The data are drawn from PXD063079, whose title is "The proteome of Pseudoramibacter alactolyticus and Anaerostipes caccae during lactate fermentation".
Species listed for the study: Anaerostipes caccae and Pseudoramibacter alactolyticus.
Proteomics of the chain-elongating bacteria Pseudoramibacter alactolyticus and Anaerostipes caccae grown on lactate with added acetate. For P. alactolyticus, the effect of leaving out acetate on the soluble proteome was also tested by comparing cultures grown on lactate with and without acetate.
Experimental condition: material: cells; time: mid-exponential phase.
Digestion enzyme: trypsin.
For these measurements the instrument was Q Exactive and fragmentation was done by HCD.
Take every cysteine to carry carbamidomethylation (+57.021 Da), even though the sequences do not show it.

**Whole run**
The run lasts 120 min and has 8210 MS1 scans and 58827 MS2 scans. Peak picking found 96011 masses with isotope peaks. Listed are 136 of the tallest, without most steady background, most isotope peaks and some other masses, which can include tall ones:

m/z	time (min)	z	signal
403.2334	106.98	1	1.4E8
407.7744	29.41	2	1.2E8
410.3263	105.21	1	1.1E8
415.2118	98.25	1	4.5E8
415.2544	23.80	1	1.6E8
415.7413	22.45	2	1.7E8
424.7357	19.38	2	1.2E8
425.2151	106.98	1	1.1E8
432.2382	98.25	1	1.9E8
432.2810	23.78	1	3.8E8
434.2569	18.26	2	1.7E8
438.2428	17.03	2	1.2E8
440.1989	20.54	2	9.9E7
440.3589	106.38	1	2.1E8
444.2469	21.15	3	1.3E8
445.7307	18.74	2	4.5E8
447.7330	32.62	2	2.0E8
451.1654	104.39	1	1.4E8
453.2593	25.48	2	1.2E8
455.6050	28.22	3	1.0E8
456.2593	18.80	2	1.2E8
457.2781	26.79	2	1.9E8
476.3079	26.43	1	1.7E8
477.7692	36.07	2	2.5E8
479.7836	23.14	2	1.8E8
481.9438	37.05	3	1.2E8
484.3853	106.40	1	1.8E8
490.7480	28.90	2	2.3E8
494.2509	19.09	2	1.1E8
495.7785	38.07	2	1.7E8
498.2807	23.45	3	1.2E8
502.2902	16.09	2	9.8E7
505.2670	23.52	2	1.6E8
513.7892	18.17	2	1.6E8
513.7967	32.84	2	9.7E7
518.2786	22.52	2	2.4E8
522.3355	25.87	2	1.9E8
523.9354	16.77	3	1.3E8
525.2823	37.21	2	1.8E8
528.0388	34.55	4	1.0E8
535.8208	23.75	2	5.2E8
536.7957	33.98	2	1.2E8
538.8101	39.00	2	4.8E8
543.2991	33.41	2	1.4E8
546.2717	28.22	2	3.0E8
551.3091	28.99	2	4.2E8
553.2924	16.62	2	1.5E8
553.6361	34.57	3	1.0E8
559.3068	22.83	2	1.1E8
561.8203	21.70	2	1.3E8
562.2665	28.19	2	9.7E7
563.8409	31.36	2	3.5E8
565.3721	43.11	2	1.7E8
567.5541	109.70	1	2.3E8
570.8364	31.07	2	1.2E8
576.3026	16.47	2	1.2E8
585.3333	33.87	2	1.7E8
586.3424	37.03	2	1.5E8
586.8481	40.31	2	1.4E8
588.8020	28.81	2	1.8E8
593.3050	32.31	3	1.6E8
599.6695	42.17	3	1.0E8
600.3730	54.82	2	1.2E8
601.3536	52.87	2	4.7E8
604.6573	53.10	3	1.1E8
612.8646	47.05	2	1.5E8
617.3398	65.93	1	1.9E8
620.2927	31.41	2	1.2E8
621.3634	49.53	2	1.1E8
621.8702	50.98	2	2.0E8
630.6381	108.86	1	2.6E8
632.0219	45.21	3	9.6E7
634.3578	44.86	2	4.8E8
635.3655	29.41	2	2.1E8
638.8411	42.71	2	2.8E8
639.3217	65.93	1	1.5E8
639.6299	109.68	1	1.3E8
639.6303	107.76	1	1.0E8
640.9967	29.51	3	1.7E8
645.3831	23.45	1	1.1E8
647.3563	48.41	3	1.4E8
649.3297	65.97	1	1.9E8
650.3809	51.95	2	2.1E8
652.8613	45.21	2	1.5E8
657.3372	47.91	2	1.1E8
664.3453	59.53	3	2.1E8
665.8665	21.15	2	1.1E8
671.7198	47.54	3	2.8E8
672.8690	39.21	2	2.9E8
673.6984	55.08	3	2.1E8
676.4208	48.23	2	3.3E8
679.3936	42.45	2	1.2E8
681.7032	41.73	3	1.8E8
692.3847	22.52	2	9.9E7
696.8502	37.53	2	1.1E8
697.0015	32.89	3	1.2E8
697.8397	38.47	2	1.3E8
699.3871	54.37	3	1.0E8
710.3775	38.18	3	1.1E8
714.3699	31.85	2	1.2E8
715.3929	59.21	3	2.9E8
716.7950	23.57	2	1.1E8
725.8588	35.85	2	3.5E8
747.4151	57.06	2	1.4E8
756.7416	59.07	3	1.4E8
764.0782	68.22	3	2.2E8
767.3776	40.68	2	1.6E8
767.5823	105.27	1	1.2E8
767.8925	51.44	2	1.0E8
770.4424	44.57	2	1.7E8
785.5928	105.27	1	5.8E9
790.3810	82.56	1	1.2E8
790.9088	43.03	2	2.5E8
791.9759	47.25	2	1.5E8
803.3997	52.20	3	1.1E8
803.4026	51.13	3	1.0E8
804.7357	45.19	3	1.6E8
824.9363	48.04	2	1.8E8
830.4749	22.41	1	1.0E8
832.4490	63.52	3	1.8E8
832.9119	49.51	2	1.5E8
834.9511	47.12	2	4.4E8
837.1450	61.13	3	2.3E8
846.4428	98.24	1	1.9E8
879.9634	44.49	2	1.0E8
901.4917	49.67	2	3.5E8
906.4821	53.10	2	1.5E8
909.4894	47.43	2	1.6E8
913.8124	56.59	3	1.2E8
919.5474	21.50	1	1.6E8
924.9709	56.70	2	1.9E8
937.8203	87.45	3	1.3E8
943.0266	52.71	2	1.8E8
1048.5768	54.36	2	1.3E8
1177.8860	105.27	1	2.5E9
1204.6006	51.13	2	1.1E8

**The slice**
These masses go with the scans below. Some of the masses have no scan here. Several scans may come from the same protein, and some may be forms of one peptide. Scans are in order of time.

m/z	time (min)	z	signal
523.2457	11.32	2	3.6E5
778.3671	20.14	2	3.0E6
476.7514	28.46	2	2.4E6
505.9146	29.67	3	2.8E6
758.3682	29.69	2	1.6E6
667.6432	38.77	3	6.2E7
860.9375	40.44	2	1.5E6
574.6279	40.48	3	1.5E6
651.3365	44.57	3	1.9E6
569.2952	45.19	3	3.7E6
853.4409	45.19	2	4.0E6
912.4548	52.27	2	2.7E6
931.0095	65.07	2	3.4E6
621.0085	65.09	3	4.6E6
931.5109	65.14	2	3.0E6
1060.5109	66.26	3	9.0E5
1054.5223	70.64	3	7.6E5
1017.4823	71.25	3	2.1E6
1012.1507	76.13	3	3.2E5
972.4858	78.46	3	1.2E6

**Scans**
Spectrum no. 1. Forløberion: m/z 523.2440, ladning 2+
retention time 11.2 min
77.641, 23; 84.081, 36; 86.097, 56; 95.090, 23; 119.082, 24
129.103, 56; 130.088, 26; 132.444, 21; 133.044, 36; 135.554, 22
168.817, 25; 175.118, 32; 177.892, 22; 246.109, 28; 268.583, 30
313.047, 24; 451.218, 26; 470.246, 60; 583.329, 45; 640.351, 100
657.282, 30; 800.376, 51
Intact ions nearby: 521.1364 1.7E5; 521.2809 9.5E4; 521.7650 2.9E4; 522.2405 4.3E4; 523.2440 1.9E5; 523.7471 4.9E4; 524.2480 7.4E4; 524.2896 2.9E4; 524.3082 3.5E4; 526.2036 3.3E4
Call: SGTCGIGHTR, 90%
Fragment assignments:
77.641, 23 = none; 84.081, 36 = none; 86.097, 56 = imm(L/I); 95.090, 23 = none; 119.082, 24 = none
129.103, 56 = none; 130.088, 26 = none; 132.444, 21 = none; 133.044, 36 = imm(C(cam)); 135.554, 22 = none
168.817, 25 = none; 175.118, 32 = y(1); 177.892, 22 = none; 246.109, 28 = b(3); 268.583, 30 = none
313.047, 24 = none; 451.218, 26 = y(8)^2; 470.246, 60 = y(4); 583.329, 45 = y(5); 640.351, 100 = y(6)
657.282, 30 = none; 800.376, 51 = y(7)

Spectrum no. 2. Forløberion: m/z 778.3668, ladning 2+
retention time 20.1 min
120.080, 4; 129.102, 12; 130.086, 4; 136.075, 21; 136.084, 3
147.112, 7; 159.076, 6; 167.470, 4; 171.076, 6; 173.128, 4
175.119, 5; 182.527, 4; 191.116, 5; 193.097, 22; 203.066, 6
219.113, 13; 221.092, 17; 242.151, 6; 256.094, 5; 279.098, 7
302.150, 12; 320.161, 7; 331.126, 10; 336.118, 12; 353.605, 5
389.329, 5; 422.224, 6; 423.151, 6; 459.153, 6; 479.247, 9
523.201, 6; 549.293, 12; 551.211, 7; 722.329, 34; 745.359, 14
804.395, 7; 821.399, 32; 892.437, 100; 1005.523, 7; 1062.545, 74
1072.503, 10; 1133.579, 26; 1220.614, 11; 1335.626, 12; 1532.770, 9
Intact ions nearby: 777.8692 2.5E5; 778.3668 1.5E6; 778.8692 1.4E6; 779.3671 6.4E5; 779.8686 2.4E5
Call: GYDSAGIAVNEGSSTK, 99%
Fragment assignments:
120.080, 4 = none; 129.102, 12 = y(1)-H2O; 130.086, 4 = y(1)-NH3; 136.075, 21 = imm(Y); 136.084, 3 = none
147.112, 7 = y(1); 159.076, 6 = int SA; 167.470, 4 = none; 171.076, 6 = none; 173.128, 4 = none
175.119, 5 = none; 182.527, 4 = none; 191.116, 5 = none; 193.097, 22 = a(2); 203.066, 6 = int DS
219.113, 13 = none; 221.092, 17 = b(2); 242.151, 6 = int AGI; 256.094, 5 = none; 279.098, 7 = int YD
302.150, 12 = none; 320.161, 7 = none; 331.126, 10 = int DSAG; 336.118, 12 = b(3); 353.605, 5 = none
389.329, 5 = none; 422.224, 6 = y(4); 423.151, 6 = b(4); 459.153, 6 = none; 479.247, 9 = y(5)
523.201, 6 = none; 549.293, 12 = none; 551.211, 7 = b(6); 722.329, 34 = y(7); 745.359, 14 = none
804.395, 7 = none; 821.399, 32 = y(8); 892.437, 100 = y(9); 1005.523, 7 = y(10); 1062.545, 74 = y(11)
1072.503, 10 = none; 1133.579, 26 = y(12); 1220.614, 11 = y(13); 1335.626, 12 = y(14); 1532.770, 9 = none

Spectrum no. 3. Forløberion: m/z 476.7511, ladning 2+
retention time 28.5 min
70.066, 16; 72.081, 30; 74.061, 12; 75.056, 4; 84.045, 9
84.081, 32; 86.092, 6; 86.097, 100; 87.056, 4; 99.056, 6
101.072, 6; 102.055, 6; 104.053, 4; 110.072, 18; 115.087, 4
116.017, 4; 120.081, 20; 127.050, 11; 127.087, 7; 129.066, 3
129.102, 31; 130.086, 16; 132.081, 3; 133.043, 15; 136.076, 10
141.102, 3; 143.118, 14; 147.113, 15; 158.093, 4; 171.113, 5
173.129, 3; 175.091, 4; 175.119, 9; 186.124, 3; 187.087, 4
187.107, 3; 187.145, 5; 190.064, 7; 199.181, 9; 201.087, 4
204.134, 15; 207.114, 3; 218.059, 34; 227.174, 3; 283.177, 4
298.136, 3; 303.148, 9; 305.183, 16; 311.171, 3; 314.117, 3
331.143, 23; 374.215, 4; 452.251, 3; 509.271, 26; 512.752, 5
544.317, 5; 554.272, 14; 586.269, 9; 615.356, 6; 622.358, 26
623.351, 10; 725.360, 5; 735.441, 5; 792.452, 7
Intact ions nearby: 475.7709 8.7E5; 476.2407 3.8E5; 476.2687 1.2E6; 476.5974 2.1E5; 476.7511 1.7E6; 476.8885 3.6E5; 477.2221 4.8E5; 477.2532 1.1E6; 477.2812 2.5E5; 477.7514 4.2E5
Call: CGIIGFTGK, 99%
Fragment assignments:
70.066, 16 = none; 72.081, 30 = none; 74.061, 12 = imm(T); 75.056, 4 = none; 84.045, 9 = none
84.081, 32 = imm(K-NH3); 86.092, 6 = none; 86.097, 100 = imm(L/I); 87.056, 4 = none; 99.056, 6 = none
101.072, 6 = none; 102.055, 6 = none; 104.053, 4 = none; 110.072, 18 = none; 115.087, 4 = none
116.017, 4 = none; 120.081, 20 = imm(F); 127.050, 11 = none; 127.087, 7 = none; 129.066, 3 = none
129.102, 31 = y(1)-H2O; 130.086, 16 = y(1)-NH3; 132.081, 3 = none; 133.043, 15 = a(1); 136.076, 10 = none
141.102, 3 = none; 143.118, 14 = int GI-CO; 147.113, 15 = y(1); 158.093, 4 = none; 171.113, 5 = int GI
173.129, 3 = none; 175.091, 4 = none; 175.119, 9 = none; 186.124, 3 = y(2)-H2O; 187.087, 4 = none
187.107, 3 = y(2)-NH3; 187.145, 5 = none; 190.064, 7 = a(2); 199.181, 9 = int II-CO; 201.087, 4 = none
204.134, 15 = y(2); 207.114, 3 = none; 218.059, 34 = b(2); 227.174, 3 = int II; 283.177, 4 = none
298.136, 3 = none; 303.148, 9 = a(3); 305.183, 16 = y(3); 311.171, 3 = none; 314.117, 3 = none
331.143, 23 = b(3); 374.215, 4 = none; 452.251, 3 = y(4); 509.271, 26 = y(5); 512.752, 5 = none
544.317, 5 = none; 554.272, 14 = none; 586.269, 9 = none; 615.356, 6 = none; 622.358, 26 = y(6)
623.351, 10 = none; 725.360, 5 = none; 735.441, 5 = y(7); 792.452, 7 = none

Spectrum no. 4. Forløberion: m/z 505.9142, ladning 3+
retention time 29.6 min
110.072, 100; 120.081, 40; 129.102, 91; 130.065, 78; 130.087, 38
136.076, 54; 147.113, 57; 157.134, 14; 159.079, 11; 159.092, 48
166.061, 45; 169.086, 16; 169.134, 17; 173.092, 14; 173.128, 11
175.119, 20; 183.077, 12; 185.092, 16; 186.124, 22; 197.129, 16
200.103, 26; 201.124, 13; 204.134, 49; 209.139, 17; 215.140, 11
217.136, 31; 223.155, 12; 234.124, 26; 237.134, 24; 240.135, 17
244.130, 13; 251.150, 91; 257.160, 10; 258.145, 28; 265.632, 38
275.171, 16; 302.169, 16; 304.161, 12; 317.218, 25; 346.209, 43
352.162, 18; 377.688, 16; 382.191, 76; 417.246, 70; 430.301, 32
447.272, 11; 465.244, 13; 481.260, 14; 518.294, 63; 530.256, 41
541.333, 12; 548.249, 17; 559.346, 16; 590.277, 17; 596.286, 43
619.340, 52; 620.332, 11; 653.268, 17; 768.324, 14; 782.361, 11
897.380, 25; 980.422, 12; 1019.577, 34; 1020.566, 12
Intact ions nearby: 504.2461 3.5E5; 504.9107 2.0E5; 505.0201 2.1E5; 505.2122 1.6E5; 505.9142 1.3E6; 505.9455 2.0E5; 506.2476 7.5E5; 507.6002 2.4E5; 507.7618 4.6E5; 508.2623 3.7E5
Call: MLHVDWDTTAAQK, 99%
Fragment assignments:
110.072, 100 = imm(H); 120.081, 40 = none; 129.102, 91 = y(1)-H2O; 130.065, 78 = none; 130.087, 38 = y(1)-NH3
136.076, 54 = none; 147.113, 57 = y(1); 157.134, 14 = none; 159.079, 11 = none; 159.092, 48 = imm(W)
166.061, 45 = none; 169.086, 16 = none; 169.134, 17 = none; 173.092, 14 = none; 173.128, 11 = none
175.119, 20 = none; 183.077, 12 = none; 185.092, 16 = none; 186.124, 22 = none; 197.129, 16 = none
200.103, 26 = none; 201.124, 13 = none; 204.134, 49 = none; 209.139, 17 = none; 215.140, 11 = none
217.136, 31 = a(2); 223.155, 12 = none; 234.124, 26 = none; 237.134, 24 = none; 240.135, 17 = none
244.130, 13 = int TAA; 251.150, 91 = none; 257.160, 10 = y(2)-H2O; 258.145, 28 = y(2)-NH3; 265.632, 38 = none
275.171, 16 = y(2); 302.169, 16 = none; 304.161, 12 = none; 317.218, 25 = none; 346.209, 43 = y(3)
352.162, 18 = int HVD; 377.688, 16 = none; 382.191, 76 = b(3); 417.246, 70 = y(4); 430.301, 32 = none
447.272, 11 = none; 465.244, 13 = int LHVD; 481.260, 14 = b(4); 518.294, 63 = y(5); 530.256, 41 = none
541.333, 12 = none; 548.249, 17 = none; 559.346, 16 = none; 590.277, 17 = none; 596.286, 43 = b(5)
619.340, 52 = y(6); 620.332, 11 = none; 653.268, 17 = none; 768.324, 14 = none; 782.361, 11 = b(6)
897.380, 25 = none; 980.422, 12 = b(8)-H2O; 1019.577, 34 = none; 1020.566, 12 = none

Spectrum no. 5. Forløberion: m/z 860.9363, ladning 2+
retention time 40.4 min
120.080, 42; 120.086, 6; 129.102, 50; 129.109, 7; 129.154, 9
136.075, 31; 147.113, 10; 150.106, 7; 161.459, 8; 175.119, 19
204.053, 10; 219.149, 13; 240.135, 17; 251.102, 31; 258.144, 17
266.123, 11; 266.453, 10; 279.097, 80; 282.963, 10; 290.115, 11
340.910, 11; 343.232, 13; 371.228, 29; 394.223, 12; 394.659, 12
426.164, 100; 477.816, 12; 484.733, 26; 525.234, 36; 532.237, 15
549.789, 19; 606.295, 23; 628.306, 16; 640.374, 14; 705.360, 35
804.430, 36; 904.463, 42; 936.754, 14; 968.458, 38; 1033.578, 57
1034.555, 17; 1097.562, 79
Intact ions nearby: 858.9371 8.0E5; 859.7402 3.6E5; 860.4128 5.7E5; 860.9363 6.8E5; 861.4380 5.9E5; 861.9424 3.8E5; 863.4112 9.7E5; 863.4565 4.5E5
Call: DYFVVPEEHIVVM(ox)K, 90%
Fragment assignments:
120.080, 42 = imm(F); 120.086, 6 = none; 129.102, 50 = y(1)-H2O; 129.109, 7 = none; 129.154, 9 = none
136.075, 31 = imm(Y); 147.113, 10 = y(1); 150.106, 7 = none; 161.459, 8 = none; 175.119, 19 = none
204.053, 10 = none; 219.149, 13 = none; 240.135, 17 = none; 251.102, 31 = a(2); 258.144, 17 = none
266.123, 11 = none; 266.453, 10 = none; 279.097, 80 = b(2); 282.963, 10 = none; 290.115, 11 = none
340.910, 11 = none; 343.232, 13 = none; 371.228, 29 = none; 394.223, 12 = none; 394.659, 12 = none
426.164, 100 = b(3); 477.816, 12 = none; 484.733, 26 = none; 525.234, 36 = b(4); 532.237, 15 = none
549.789, 19 = none; 606.295, 23 = b(5)-H2O; 628.306, 16 = none; 640.374, 14 = none; 705.360, 35 = b(12)-H2O^2
804.430, 36 = none; 904.463, 42 = none; 936.754, 14 = none; 968.458, 38 = none; 1033.578, 57 = none
1034.555, 17 = none; 1097.562, 79 = y(9)

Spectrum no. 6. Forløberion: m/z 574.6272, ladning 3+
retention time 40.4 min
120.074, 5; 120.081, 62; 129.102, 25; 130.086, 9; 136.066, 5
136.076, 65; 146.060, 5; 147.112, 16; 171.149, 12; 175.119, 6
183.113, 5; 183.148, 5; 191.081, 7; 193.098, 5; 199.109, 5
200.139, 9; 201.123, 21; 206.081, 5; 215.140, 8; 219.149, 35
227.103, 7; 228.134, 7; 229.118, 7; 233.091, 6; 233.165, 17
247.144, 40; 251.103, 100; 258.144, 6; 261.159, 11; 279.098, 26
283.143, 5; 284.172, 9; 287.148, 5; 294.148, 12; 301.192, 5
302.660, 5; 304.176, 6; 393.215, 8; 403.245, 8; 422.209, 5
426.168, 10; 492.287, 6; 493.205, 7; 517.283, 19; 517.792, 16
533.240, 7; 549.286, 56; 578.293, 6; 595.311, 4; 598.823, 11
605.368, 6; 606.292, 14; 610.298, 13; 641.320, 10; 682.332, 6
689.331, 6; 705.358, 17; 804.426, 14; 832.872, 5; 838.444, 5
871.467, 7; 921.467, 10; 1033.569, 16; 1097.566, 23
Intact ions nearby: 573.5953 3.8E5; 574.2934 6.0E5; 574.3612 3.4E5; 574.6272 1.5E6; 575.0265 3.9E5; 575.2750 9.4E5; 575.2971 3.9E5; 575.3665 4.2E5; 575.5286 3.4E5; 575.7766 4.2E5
Call: DYFVVPEEHIVVM(ox)K selected as M+1, 99%
Fragment assignments:
120.074, 5 = none; 120.081, 62 = imm(F); 129.102, 25 = y(1)-H2O; 130.086, 9 = y(1)-NH3; 136.066, 5 = none
136.076, 65 = imm(Y); 146.060, 5 = none; 147.112, 16 = y(1); 171.149, 12 = none; 175.119, 6 = none
183.113, 5 = none; 183.148, 5 = none; 191.081, 7 = none; 193.098, 5 = none; 199.109, 5 = int PE-CO
200.139, 9 = none; 201.123, 21 = none; 206.081, 5 = none; 215.140, 8 = none; 219.149, 35 = int FV-CO
227.103, 7 = int PE; 228.134, 7 = none; 229.118, 7 = none; 233.091, 6 = none; 233.165, 17 = none
247.144, 40 = int FV; 251.103, 100 = a(2); 258.144, 6 = none; 261.159, 11 = none; 279.098, 26 = b(2)
283.143, 5 = none; 284.172, 9 = none; 287.148, 5 = none; 294.148, 12 = y(2); 301.192, 5 = none
302.660, 5 = none; 304.176, 6 = none; 393.215, 8 = y(3); 403.245, 8 = none; 422.209, 5 = none
426.168, 10 = b(3); 492.287, 6 = y(4); 493.205, 7 = int PEEH; 517.283, 19 = y(9)-CH4SO^2; 517.792, 16 = none
533.240, 7 = none; 549.286, 56 = y(9)^2; 578.293, 6 = none; 595.311, 4 = none; 598.823, 11 = y(10)^2
605.368, 6 = y(5); 606.292, 14 = b(5)-H2O; 610.298, 13 = none; 641.320, 10 = none; 682.332, 6 = none
689.331, 6 = none; 705.358, 17 = b(12)-H2O^2; 804.426, 14 = none; 832.872, 5 = none; 838.444, 5 = none
871.467, 7 = y(7); 921.467, 10 = none; 1033.569, 16 = y(9)-CH4SO; 1097.566, 23 = y(9)

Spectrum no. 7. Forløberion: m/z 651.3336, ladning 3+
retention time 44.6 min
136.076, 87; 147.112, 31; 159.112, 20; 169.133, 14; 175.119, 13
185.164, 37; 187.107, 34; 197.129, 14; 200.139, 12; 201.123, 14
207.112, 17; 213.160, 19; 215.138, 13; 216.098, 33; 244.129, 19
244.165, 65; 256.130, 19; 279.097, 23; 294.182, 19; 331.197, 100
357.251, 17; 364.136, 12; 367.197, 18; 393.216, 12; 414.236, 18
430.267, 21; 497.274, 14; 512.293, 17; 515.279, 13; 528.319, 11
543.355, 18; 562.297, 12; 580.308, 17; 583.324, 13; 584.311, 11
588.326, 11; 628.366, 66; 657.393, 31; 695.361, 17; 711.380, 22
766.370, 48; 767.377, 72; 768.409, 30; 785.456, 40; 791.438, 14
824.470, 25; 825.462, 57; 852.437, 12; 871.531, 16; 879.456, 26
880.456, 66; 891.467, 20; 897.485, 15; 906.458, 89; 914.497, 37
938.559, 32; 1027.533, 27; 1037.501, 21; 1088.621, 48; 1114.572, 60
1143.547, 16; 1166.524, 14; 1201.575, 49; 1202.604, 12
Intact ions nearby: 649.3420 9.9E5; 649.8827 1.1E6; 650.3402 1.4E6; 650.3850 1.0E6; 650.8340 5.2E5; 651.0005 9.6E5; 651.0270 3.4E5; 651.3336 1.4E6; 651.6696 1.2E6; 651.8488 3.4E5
Call: KDGITLYDMEQNIVSPK selected as M+1, 99%
Fragment assignments:
136.076, 87 = imm(Y); 147.112, 31 = y(1); 159.112, 20 = int VS-CO; 169.133, 14 = none; 175.119, 13 = none
185.164, 37 = int IV-CO; 187.107, 34 = int VS; 197.129, 14 = int IT-H2O; 200.139, 12 = none; 201.123, 14 = none
207.112, 17 = none; 213.160, 19 = int IV; 215.138, 13 = int IT; 216.098, 33 = none; 244.129, 19 = b(2)
244.165, 65 = y(2); 256.130, 19 = none; 279.097, 23 = int YD; 294.182, 19 = none; 331.197, 100 = y(3)
357.251, 17 = none; 364.136, 12 = none; 367.197, 18 = none; 393.216, 12 = none; 414.236, 18 = b(4)
430.267, 21 = y(4); 497.274, 14 = b(5)-H2O; 512.293, 17 = none; 515.279, 13 = b(5); 528.319, 11 = none
543.355, 18 = y(5); 562.297, 12 = none; 580.308, 17 = none; 583.324, 13 = none; 584.311, 11 = none
588.326, 11 = none; 628.366, 66 = b(6); 657.393, 31 = y(6); 695.361, 17 = none; 711.380, 22 = none
766.370, 48 = none; 767.377, 72 = none; 768.409, 30 = none; 785.456, 40 = y(7); 791.438, 14 = b(7)
824.470, 25 = none; 825.462, 57 = none; 852.437, 12 = none; 871.531, 16 = none; 879.456, 26 = none
880.456, 66 = none; 891.467, 20 = none; 897.485, 15 = none; 906.458, 89 = b(8); 914.497, 37 = y(8)
938.559, 32 = none; 1027.533, 27 = y(9)-H2O; 1037.501, 21 = b(9); 1088.621, 48 = none; 1114.572, 60 = none
1143.547, 16 = y(10)-NH3; 1166.524, 14 = b(10); 1201.575, 49 = none; 1202.604, 12 = none

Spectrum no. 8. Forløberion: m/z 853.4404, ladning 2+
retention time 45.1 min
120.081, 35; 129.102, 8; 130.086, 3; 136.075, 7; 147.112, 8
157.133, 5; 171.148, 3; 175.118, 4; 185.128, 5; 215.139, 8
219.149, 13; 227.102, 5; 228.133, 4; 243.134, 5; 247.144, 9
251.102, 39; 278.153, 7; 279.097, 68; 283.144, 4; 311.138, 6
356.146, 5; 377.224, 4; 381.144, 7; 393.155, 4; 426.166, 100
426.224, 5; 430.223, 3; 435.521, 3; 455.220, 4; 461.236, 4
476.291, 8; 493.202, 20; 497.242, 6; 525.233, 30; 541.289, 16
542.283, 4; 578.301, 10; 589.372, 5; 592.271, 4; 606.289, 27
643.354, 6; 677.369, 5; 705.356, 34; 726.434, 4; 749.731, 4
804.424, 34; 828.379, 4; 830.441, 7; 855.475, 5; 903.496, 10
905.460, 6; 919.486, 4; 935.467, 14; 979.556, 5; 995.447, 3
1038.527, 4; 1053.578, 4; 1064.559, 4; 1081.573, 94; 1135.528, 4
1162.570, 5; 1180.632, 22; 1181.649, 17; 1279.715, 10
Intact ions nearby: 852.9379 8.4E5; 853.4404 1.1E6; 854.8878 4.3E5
Call: DYFVVPEEHIVVMK selected as M+1, 99%
Fragment assignments:
120.081, 35 = imm(F); 129.102, 8 = y(1)-H2O; 130.086, 3 = y(1)-NH3; 136.075, 7 = imm(Y); 147.112, 8 = y(1)
157.133, 5 = none; 171.148, 3 = none; 175.118, 4 = none; 185.128, 5 = none; 215.139, 8 = none
219.149, 13 = int FV-CO; 227.102, 5 = int PE; 228.133, 4 = none; 243.134, 5 = none; 247.144, 9 = int FV
251.102, 39 = a(2); 278.153, 7 = y(2); 279.097, 68 = b(2); 283.144, 4 = int YF-CO; 311.138, 6 = int YF
356.146, 5 = int PEE; 377.224, 4 = y(3); 381.144, 7 = none; 393.155, 4 = none; 426.166, 100 = b(3)
426.224, 5 = none; 430.223, 3 = none; 435.521, 3 = none; 455.220, 4 = none; 461.236, 4 = none
476.291, 8 = y(4); 493.202, 20 = int PEEH; 497.242, 6 = a(4); 525.233, 30 = b(4); 541.289, 16 = y(9)^2
542.283, 4 = none; 578.301, 10 = none; 589.372, 5 = y(5); 592.271, 4 = none; 606.289, 27 = b(5)-H2O
643.354, 6 = none; 677.369, 5 = none; 705.356, 34 = b(12)-H2O^2; 726.434, 4 = y(6); 749.731, 4 = none
804.424, 34 = none; 828.379, 4 = none; 830.441, 7 = none; 855.475, 5 = y(7); 903.496, 10 = none
905.460, 6 = none; 919.486, 4 = none; 935.467, 14 = none; 979.556, 5 = none; 995.447, 3 = none
1038.527, 4 = none; 1053.578, 4 = none; 1064.559, 4 = none; 1081.573, 94 = y(9); 1135.528, 4 = none
1162.570, 5 = none; 1180.632, 22 = y(10); 1181.649, 17 = none; 1279.715, 10 = y(11)

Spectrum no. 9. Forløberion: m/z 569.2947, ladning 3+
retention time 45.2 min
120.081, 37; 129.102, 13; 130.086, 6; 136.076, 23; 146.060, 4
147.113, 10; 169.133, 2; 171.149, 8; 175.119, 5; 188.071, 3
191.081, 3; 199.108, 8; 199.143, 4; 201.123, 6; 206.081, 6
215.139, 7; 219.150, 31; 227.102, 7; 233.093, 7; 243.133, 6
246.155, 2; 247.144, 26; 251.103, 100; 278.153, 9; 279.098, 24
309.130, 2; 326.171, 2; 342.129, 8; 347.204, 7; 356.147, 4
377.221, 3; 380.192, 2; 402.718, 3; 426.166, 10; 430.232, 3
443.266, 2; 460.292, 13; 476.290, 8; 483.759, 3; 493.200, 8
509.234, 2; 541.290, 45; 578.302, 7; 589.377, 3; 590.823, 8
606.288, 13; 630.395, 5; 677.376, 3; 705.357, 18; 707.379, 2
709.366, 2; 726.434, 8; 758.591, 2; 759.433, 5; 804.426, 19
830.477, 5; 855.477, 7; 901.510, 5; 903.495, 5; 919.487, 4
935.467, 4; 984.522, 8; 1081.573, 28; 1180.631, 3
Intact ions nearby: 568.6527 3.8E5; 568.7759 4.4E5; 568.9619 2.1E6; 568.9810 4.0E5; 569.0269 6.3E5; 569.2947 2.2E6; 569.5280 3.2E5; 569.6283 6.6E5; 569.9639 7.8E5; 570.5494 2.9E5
Call: DYFVVPEEHIVVMK selected as M+1, 99%
Fragment assignments:
120.081, 37 = imm(F); 129.102, 13 = y(1)-H2O; 130.086, 6 = y(1)-NH3; 136.076, 23 = imm(Y); 146.060, 4 = none
147.113, 10 = y(1); 169.133, 2 = none; 171.149, 8 = int VV-CO; 175.119, 5 = none; 188.071, 3 = none
191.081, 3 = none; 199.108, 8 = int PE-CO; 199.143, 4 = int VV; 201.123, 6 = none; 206.081, 6 = none
215.139, 7 = none; 219.150, 31 = int FV-CO; 227.102, 7 = int PE; 233.093, 7 = none; 243.133, 6 = none
246.155, 2 = none; 247.144, 26 = int FV; 251.103, 100 = a(2); 278.153, 9 = y(2); 279.098, 24 = b(2)
309.130, 2 = none; 326.171, 2 = int VPE; 342.129, 8 = none; 347.204, 7 = none; 356.147, 4 = int PEE
377.221, 3 = y(3); 380.192, 2 = int EHI; 402.718, 3 = none; 426.166, 10 = b(3); 430.232, 3 = none
443.266, 2 = int FVVP; 460.292, 13 = none; 476.290, 8 = y(4); 483.759, 3 = y(8)-H2O^2; 493.200, 8 = int PEEH
509.234, 2 = int EEHI; 541.290, 45 = y(9)^2; 578.302, 7 = none; 589.377, 3 = y(5); 590.823, 8 = y(10)^2
606.288, 13 = b(5)-H2O; 630.395, 5 = none; 677.376, 3 = none; 705.357, 18 = b(12)-H2O^2; 707.379, 2 = none
709.366, 2 = none; 726.434, 8 = y(6); 758.591, 2 = none; 759.433, 5 = none; 804.426, 19 = none
830.477, 5 = none; 855.477, 7 = y(7); 901.510, 5 = none; 903.495, 5 = none; 919.487, 4 = none
935.467, 4 = none; 984.522, 8 = y(8); 1081.573, 28 = y(9); 1180.631, 3 = y(10)

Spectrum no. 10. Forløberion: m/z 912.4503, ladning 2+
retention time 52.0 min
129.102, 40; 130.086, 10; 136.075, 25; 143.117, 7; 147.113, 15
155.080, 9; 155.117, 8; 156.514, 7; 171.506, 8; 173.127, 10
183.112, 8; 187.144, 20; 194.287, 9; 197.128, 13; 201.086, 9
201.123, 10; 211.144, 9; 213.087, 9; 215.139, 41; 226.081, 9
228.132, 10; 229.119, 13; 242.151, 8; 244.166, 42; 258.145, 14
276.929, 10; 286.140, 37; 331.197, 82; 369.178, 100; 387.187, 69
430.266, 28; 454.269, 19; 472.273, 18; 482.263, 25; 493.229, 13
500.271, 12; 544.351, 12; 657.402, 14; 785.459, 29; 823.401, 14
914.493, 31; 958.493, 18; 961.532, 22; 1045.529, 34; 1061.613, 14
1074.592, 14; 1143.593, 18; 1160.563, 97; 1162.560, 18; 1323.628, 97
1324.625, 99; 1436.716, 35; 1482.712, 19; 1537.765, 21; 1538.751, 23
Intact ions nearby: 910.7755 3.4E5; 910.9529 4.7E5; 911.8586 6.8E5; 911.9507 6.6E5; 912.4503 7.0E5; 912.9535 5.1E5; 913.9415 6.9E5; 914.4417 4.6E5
Call: DGITLYDMEQNIVSPK selected as M+1, 99%
Fragment assignments:
129.102, 40 = y(1)-H2O; 130.086, 10 = y(1)-NH3; 136.075, 25 = imm(Y); 143.117, 7 = none; 147.113, 15 = y(1)
155.080, 9 = none; 155.117, 8 = none; 156.514, 7 = none; 171.506, 8 = none; 173.127, 10 = none
183.112, 8 = none; 187.144, 20 = int IT-CO; 194.287, 9 = none; 197.128, 13 = int IT-H2O; 201.086, 9 = none
201.123, 10 = none; 211.144, 9 = none; 213.087, 9 = none; 215.139, 41 = int IT; 226.081, 9 = none
228.132, 10 = none; 229.119, 13 = none; 242.151, 8 = none; 244.166, 42 = y(2); 258.145, 14 = a(3)
276.929, 10 = none; 286.140, 37 = b(3); 331.197, 82 = y(3); 369.178, 100 = b(4)-H2O; 387.187, 69 = b(4)
430.266, 28 = y(4); 454.269, 19 = none; 472.273, 18 = none; 482.263, 25 = b(5)-H2O; 493.229, 13 = int TLYD
500.271, 12 = b(5); 544.351, 12 = none; 657.402, 14 = none; 785.459, 29 = y(7); 823.401, 14 = none
914.493, 31 = y(8); 958.493, 18 = none; 961.532, 22 = none; 1045.529, 34 = y(9); 1061.613, 14 = none
1074.592, 14 = none; 1143.593, 18 = none; 1160.563, 97 = y(10); 1162.560, 18 = none; 1323.628, 97 = y(11)
1324.625, 99 = y(11) M+1; 1436.716, 35 = y(12); 1482.712, 19 = none; 1537.765, 21 = y(13); 1538.751, 23 = none

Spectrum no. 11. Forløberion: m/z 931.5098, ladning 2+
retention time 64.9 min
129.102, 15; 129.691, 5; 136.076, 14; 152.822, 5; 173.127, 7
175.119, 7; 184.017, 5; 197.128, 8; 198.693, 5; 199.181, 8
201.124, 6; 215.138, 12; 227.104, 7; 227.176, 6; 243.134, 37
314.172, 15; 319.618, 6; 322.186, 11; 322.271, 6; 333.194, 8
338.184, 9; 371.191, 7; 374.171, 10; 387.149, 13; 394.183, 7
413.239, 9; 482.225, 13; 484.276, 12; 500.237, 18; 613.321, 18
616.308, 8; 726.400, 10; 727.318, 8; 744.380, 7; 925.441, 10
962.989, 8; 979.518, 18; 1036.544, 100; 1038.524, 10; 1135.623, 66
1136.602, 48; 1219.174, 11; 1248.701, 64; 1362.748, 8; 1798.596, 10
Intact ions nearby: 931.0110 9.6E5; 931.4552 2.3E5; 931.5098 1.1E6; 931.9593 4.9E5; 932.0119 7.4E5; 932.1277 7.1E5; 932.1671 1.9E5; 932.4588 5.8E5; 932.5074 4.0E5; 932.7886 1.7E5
Call: LEAADILVGGLTQLEYR selected as M+1, 99%
Fragment assignments:
129.102, 15 = none; 129.691, 5 = none; 136.076, 14 = imm(Y); 152.822, 5 = none; 173.127, 7 = none
175.119, 7 = y(1); 184.017, 5 = none; 197.128, 8 = none; 198.693, 5 = none; 199.181, 8 = int IL-CO
201.124, 6 = none; 215.138, 12 = a(2); 227.104, 7 = none; 227.176, 6 = int IL; 243.134, 37 = b(2)
314.172, 15 = b(3); 319.618, 6 = none; 322.186, 11 = none; 322.271, 6 = none; 333.194, 8 = none
338.184, 9 = y(2); 371.191, 7 = int QLE; 374.171, 10 = none; 387.149, 13 = int EAAD; 394.183, 7 = none
413.239, 9 = int ADIL; 482.225, 13 = b(5)-H2O; 484.276, 12 = none; 500.237, 18 = b(5); 613.321, 18 = b(6)
616.308, 8 = none; 726.400, 10 = b(7); 727.318, 8 = none; 744.380, 7 = none; 925.441, 10 = none
962.989, 8 = none; 979.518, 18 = y(8); 1036.544, 100 = y(9); 1038.524, 10 = none; 1135.623, 66 = y(10)
1136.602, 48 = none; 1219.174, 11 = none; 1248.701, 64 = y(11); 1362.748, 8 = none; 1798.596, 10 = none

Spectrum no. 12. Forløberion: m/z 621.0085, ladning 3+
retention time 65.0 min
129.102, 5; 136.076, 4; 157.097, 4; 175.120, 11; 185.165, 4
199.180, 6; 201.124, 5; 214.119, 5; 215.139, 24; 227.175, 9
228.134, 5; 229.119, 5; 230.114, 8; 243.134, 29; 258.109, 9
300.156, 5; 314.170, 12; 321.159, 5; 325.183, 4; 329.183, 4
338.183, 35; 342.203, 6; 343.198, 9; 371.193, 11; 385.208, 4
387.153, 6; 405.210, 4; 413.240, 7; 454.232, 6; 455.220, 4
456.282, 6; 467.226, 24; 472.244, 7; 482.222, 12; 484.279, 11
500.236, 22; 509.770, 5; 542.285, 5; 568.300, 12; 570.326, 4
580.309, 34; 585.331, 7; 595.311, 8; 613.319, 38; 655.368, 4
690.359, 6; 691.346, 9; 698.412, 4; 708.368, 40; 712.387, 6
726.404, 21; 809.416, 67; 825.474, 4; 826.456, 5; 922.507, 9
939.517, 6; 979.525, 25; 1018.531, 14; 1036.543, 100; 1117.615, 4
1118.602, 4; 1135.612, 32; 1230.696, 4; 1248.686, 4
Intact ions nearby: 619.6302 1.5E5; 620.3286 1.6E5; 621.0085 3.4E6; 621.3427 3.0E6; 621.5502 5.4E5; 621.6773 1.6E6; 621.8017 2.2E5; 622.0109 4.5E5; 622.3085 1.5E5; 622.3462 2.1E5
Call: LEAADILVGGLTQLEYR, 99%
Fragment assignments:
129.102, 5 = int VG-CO; 136.076, 4 = imm(Y); 157.097, 4 = int VG; 175.120, 11 = y(1); 185.165, 4 = none
199.180, 6 = int IL-CO; 201.124, 5 = int DI-CO; 214.119, 5 = int VGG; 215.139, 24 = a(2); 227.175, 9 = int IL
228.134, 5 = int GGL; 229.119, 5 = int DI; 230.114, 8 = int TQ; 243.134, 29 = b(2); 258.109, 9 = int AAD
300.156, 5 = int ADI; 314.170, 12 = b(3); 321.159, 5 = y(2)-NH3; 325.183, 4 = none; 329.183, 4 = int GGLT
338.183, 35 = y(2); 342.203, 6 = int DIL; 343.198, 9 = int LTQ; 371.193, 11 = int QLE; 385.208, 4 = b(4)
387.153, 6 = int EAAD; 405.210, 4 = y(6)^2; 413.240, 7 = int ADIL; 454.232, 6 = none; 455.220, 4 = none
456.282, 6 = int LTQL; 467.226, 24 = y(3); 472.244, 7 = a(5); 482.222, 12 = b(5)-H2O; 484.279, 11 = none
500.236, 22 = b(5); 509.770, 5 = y(9)-H2O^2; 542.285, 5 = none; 568.300, 12 = none; 570.326, 4 = none
580.309, 34 = y(4); 585.331, 7 = none; 595.311, 8 = b(6)-H2O; 613.319, 38 = b(6); 655.368, 4 = none
690.359, 6 = y(5)-H2O; 691.346, 9 = y(5)-NH3; 698.412, 4 = a(7); 708.368, 40 = y(5); 712.387, 6 = none
726.404, 21 = b(7); 809.416, 67 = y(6); 825.474, 4 = b(8); 826.456, 5 = none; 922.507, 9 = y(7)
939.517, 6 = b(10); 979.525, 25 = y(8); 1018.531, 14 = y(9)-H2O; 1036.543, 100 = y(9); 1117.615, 4 = none
1118.602, 4 = none; 1135.612, 32 = y(10); 1230.696, 4 = y(11)-H2O; 1248.686, 4 = y(11)

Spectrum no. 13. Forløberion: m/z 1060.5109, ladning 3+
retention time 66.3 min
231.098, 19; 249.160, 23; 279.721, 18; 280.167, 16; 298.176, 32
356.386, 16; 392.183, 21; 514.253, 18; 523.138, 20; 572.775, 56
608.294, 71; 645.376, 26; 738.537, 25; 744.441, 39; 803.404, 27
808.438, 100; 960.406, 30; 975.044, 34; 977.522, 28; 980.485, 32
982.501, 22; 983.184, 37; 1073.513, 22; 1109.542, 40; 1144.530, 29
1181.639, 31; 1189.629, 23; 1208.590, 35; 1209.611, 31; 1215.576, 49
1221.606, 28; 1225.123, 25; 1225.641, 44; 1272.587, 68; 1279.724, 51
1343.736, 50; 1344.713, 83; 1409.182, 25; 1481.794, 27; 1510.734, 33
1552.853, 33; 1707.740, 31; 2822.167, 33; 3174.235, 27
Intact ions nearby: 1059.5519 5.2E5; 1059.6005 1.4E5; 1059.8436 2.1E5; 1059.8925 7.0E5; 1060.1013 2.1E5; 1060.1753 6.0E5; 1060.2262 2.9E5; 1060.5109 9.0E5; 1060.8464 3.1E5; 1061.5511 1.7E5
Call: TPVSETDTEIAALYLDSVYEGDPFAAM(ox)KK selected as M+2, 80%
Fragment assignments:
231.098, 19 = none; 249.160, 23 = none; 279.721, 18 = none; 280.167, 16 = b(3)-H2O; 298.176, 32 = b(3)
356.386, 16 = none; 392.183, 21 = int YLD; 514.253, 18 = b(5); 523.138, 20 = none; 572.775, 56 = none
608.294, 71 = none; 645.376, 26 = none; 738.537, 25 = none; 744.441, 39 = y(7)-CH4SO; 803.404, 27 = none
808.438, 100 = y(7); 960.406, 30 = b(9); 975.044, 34 = none; 977.522, 28 = none; 980.485, 32 = y(9)
982.501, 22 = none; 983.184, 37 = none; 1073.513, 22 = b(10); 1109.542, 40 = y(10); 1144.530, 29 = b(11)
1181.639, 31 = none; 1189.629, 23 = none; 1208.590, 35 = y(11)-CH4SO; 1209.611, 31 = none; 1215.576, 49 = b(12)
1221.606, 28 = none; 1225.123, 25 = none; 1225.641, 44 = none; 1272.587, 68 = y(11); 1279.724, 51 = none
1343.736, 50 = none; 1344.713, 83 = none; 1409.182, 25 = none; 1481.794, 27 = none; 1510.734, 33 = none
1552.853, 33 = none; 1707.740, 31 = none; 2822.167, 33 = none; 3174.235, 27 = none

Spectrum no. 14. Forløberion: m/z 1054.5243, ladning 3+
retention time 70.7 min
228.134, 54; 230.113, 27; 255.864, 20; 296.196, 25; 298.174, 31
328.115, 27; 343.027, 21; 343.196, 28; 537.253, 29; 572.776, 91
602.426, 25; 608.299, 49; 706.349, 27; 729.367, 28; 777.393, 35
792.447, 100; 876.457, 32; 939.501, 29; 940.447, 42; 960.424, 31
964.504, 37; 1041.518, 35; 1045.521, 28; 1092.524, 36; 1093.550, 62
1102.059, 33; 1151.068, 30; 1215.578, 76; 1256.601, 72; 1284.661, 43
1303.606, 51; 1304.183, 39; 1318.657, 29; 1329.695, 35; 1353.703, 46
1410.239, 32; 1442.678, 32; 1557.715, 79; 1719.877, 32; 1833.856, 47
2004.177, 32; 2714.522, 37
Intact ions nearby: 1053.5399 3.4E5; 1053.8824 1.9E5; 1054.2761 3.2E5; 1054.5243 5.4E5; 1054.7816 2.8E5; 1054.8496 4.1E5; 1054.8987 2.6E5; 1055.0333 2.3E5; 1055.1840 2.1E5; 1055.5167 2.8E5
Call: TPVSETDTEIAALYLDSVYEGDPFAAMKK, 90%
Fragment assignments:
228.134, 54 = none; 230.113, 27 = none; 255.864, 20 = none; 296.196, 25 = none; 298.174, 31 = b(3)
328.115, 27 = none; 343.027, 21 = none; 343.196, 28 = none; 537.253, 29 = none; 572.776, 91 = none
602.426, 25 = none; 608.299, 49 = none; 706.349, 27 = none; 729.367, 28 = none; 777.393, 35 = none
792.447, 100 = y(7); 876.457, 32 = none; 939.501, 29 = none; 940.447, 42 = none; 960.424, 31 = b(9)
964.504, 37 = y(9); 1041.518, 35 = none; 1045.521, 28 = none; 1092.524, 36 = none; 1093.550, 62 = y(10)
1102.059, 33 = none; 1151.068, 30 = none; 1215.578, 76 = b(12); 1256.601, 72 = y(11); 1284.661, 43 = none
1303.606, 51 = none; 1304.183, 39 = none; 1318.657, 29 = none; 1329.695, 35 = none; 1353.703, 46 = none
1410.239, 32 = none; 1442.678, 32 = y(13); 1557.715, 79 = y(14); 1719.877, 32 = none; 1833.856, 47 = y(16)
2004.177, 32 = none; 2714.522, 37 = none

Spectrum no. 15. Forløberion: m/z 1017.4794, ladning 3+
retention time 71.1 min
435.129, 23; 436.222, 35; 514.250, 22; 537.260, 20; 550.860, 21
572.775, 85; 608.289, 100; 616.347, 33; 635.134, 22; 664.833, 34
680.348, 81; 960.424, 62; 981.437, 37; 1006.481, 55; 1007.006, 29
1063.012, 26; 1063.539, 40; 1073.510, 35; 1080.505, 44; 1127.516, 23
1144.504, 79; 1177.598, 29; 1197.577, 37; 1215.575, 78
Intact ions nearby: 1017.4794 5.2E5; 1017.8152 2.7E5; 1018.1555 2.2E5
Call: TPVSETDTEIAALYLDSVYEGDPFAAM(ox)K selected as M+1, 85%; TPVSETDTEIAALYLDSVYEGDP(ox)FAAMK selected as M+1, 5%
The fragments leave the site open.
Fragment assignments for the first candidate:
435.129, 23 = none; 436.222, 35 = y(4); 514.250, 22 = b(5); 537.260, 20 = none; 550.860, 21 = none
572.775, 85 = none; 608.289, 100 = none; 616.347, 33 = y(6)-CH4SO; 635.134, 22 = none; 664.833, 34 = none
680.348, 81 = y(6); 960.424, 62 = b(9); 981.437, 37 = y(9); 1006.481, 55 = none; 1007.006, 29 = none
1063.012, 26 = none; 1063.539, 40 = none; 1073.510, 35 = b(10); 1080.505, 44 = y(10)-CH4SO; 1127.516, 23 = none
1144.504, 79 = y(10); 1177.598, 29 = none; 1197.577, 37 = b(12)-H2O; 1215.575, 78 = b(12)

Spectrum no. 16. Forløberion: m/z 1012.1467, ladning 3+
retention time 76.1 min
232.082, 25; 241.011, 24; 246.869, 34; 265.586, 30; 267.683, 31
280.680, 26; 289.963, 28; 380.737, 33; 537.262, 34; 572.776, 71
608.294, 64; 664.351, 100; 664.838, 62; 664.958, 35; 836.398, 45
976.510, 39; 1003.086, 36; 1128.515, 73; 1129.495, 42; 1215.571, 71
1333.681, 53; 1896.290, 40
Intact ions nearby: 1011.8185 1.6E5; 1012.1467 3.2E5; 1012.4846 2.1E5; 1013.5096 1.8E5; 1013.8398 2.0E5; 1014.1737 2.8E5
Call: TPVSETDTEIAALYLDSVYEGDPFAAMK selected as M+1, 60%
Fragment assignments:
232.082, 25 = none; 241.011, 24 = none; 246.869, 34 = none; 265.586, 30 = none; 267.683, 31 = none
280.680, 26 = none; 289.963, 28 = none; 380.737, 33 = none; 537.262, 34 = none; 572.776, 71 = none
608.294, 64 = none; 664.351, 100 = y(6); 664.838, 62 = none; 664.958, 35 = none; 836.398, 45 = y(8)
976.510, 39 = none; 1003.086, 36 = none; 1128.515, 73 = y(10); 1129.495, 42 = none; 1215.571, 71 = b(12)
1333.681, 53 = none; 1896.290, 40 = none

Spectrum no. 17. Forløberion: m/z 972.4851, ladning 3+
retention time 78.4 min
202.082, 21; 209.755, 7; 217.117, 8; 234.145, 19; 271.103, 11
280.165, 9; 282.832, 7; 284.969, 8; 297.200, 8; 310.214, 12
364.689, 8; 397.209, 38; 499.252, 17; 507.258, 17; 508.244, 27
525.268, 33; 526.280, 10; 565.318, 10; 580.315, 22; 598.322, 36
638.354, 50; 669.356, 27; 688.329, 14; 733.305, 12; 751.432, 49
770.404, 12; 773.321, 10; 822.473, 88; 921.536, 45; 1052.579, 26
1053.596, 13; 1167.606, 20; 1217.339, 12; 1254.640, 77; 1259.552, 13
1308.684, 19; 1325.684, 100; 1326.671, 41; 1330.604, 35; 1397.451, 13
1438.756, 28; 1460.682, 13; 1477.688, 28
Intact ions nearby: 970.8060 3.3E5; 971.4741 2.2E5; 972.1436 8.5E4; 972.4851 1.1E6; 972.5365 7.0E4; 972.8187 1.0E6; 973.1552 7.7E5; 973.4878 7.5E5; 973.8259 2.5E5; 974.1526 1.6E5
Call: NSSPLVATSTEDGAFIASDMVALLQYSK, 99%
Fragment assignments:
202.082, 21 = b(2); 209.755, 7 = none; 217.117, 8 = y(2)-NH3; 234.145, 19 = y(2); 271.103, 11 = b(3)-H2O
280.165, 9 = none; 282.832, 7 = none; 284.969, 8 = none; 297.200, 8 = none; 310.214, 12 = int PLV
364.689, 8 = none; 397.209, 38 = y(3); 499.252, 17 = b(5); 507.258, 17 = y(4)-H2O; 508.244, 27 = y(4)-NH3
525.268, 33 = y(4); 526.280, 10 = none; 565.318, 10 = none; 580.315, 22 = b(6)-H2O; 598.322, 36 = b(6)
638.354, 50 = y(5); 669.356, 27 = b(7); 688.329, 14 = none; 733.305, 12 = none; 751.432, 49 = y(6)
770.404, 12 = b(8); 773.321, 10 = none; 822.473, 88 = y(7); 921.536, 45 = y(8); 1052.579, 26 = y(9)
1053.596, 13 = none; 1167.606, 20 = y(10); 1217.339, 12 = none; 1254.640, 77 = y(11); 1259.552, 13 = none
1308.684, 19 = none; 1325.684, 100 = y(12); 1326.671, 41 = none; 1330.604, 35 = b(14); 1397.451, 13 = none
1438.756, 28 = y(13); 1460.682, 13 = none; 1477.688, 28 = b(15)

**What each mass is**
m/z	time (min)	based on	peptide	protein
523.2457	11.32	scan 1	SGTCGIGHTR	glmS
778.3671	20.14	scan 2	GYDSAGIAVNEGSSTK	glmS
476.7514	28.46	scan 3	CGIIGFTGK	glmS
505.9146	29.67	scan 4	MLHVDWDTTAAQK	glmS
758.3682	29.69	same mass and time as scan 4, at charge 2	MLHVDWDTTAAQK	glmS
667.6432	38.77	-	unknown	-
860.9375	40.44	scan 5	DYFVVPEEHIVVM(ox)K	glmS
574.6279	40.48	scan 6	DYFVVPEEHIVVM(ox)K selected as M+1	glmS
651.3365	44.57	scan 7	KDGITLYDMEQNIVSPK selected as M+1	glmS
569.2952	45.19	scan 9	DYFVVPEEHIVVMK selected as M+1	glmS
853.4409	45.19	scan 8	DYFVVPEEHIVVMK selected as M+1	glmS
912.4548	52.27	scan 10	DGITLYDMEQNIVSPK selected as M+1	glmS
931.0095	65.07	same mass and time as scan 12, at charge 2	LEAADILVGGLTQLEYR	glmS
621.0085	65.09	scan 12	LEAADILVGGLTQLEYR	glmS
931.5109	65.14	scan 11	LEAADILVGGLTQLEYR selected as M+1	glmS
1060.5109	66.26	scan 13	TPVSETDTEIAALYLDSVYEGDPFAAM(ox)KK selected as M+2 (uncertain)	glmS, if the peptide is right
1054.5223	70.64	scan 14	TPVSETDTEIAALYLDSVYEGDPFAAMKK	glmS
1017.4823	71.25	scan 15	TPVSETDTEIAALYLDSVYEGDPFAAM(ox)K selected as M+1 (site uncertain)	glmS
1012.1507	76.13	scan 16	TPVSETDTEIAALYLDSVYEGDPFAAMK selected as M+1 (uncertain)	glmS, if the peptide is right
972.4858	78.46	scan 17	NSSPLVATSTEDGAFIASDMVALLQYSK	glmS

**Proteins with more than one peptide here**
- Scans 1, 2, 3, 4, 5, 6, 7, 8, 9, 10, 11, 12, 14, 15 and 17: 11 peptides of Glutamine--fructose-6-phosphate aminotransferase [isomerizing] (glmS, B0MBM7, Anaerostipes caccae). These scans cover residues 2-43, 65-74, 118-146 and 173-244 of its 606 residues. Scans 13 and 16 may belong here too.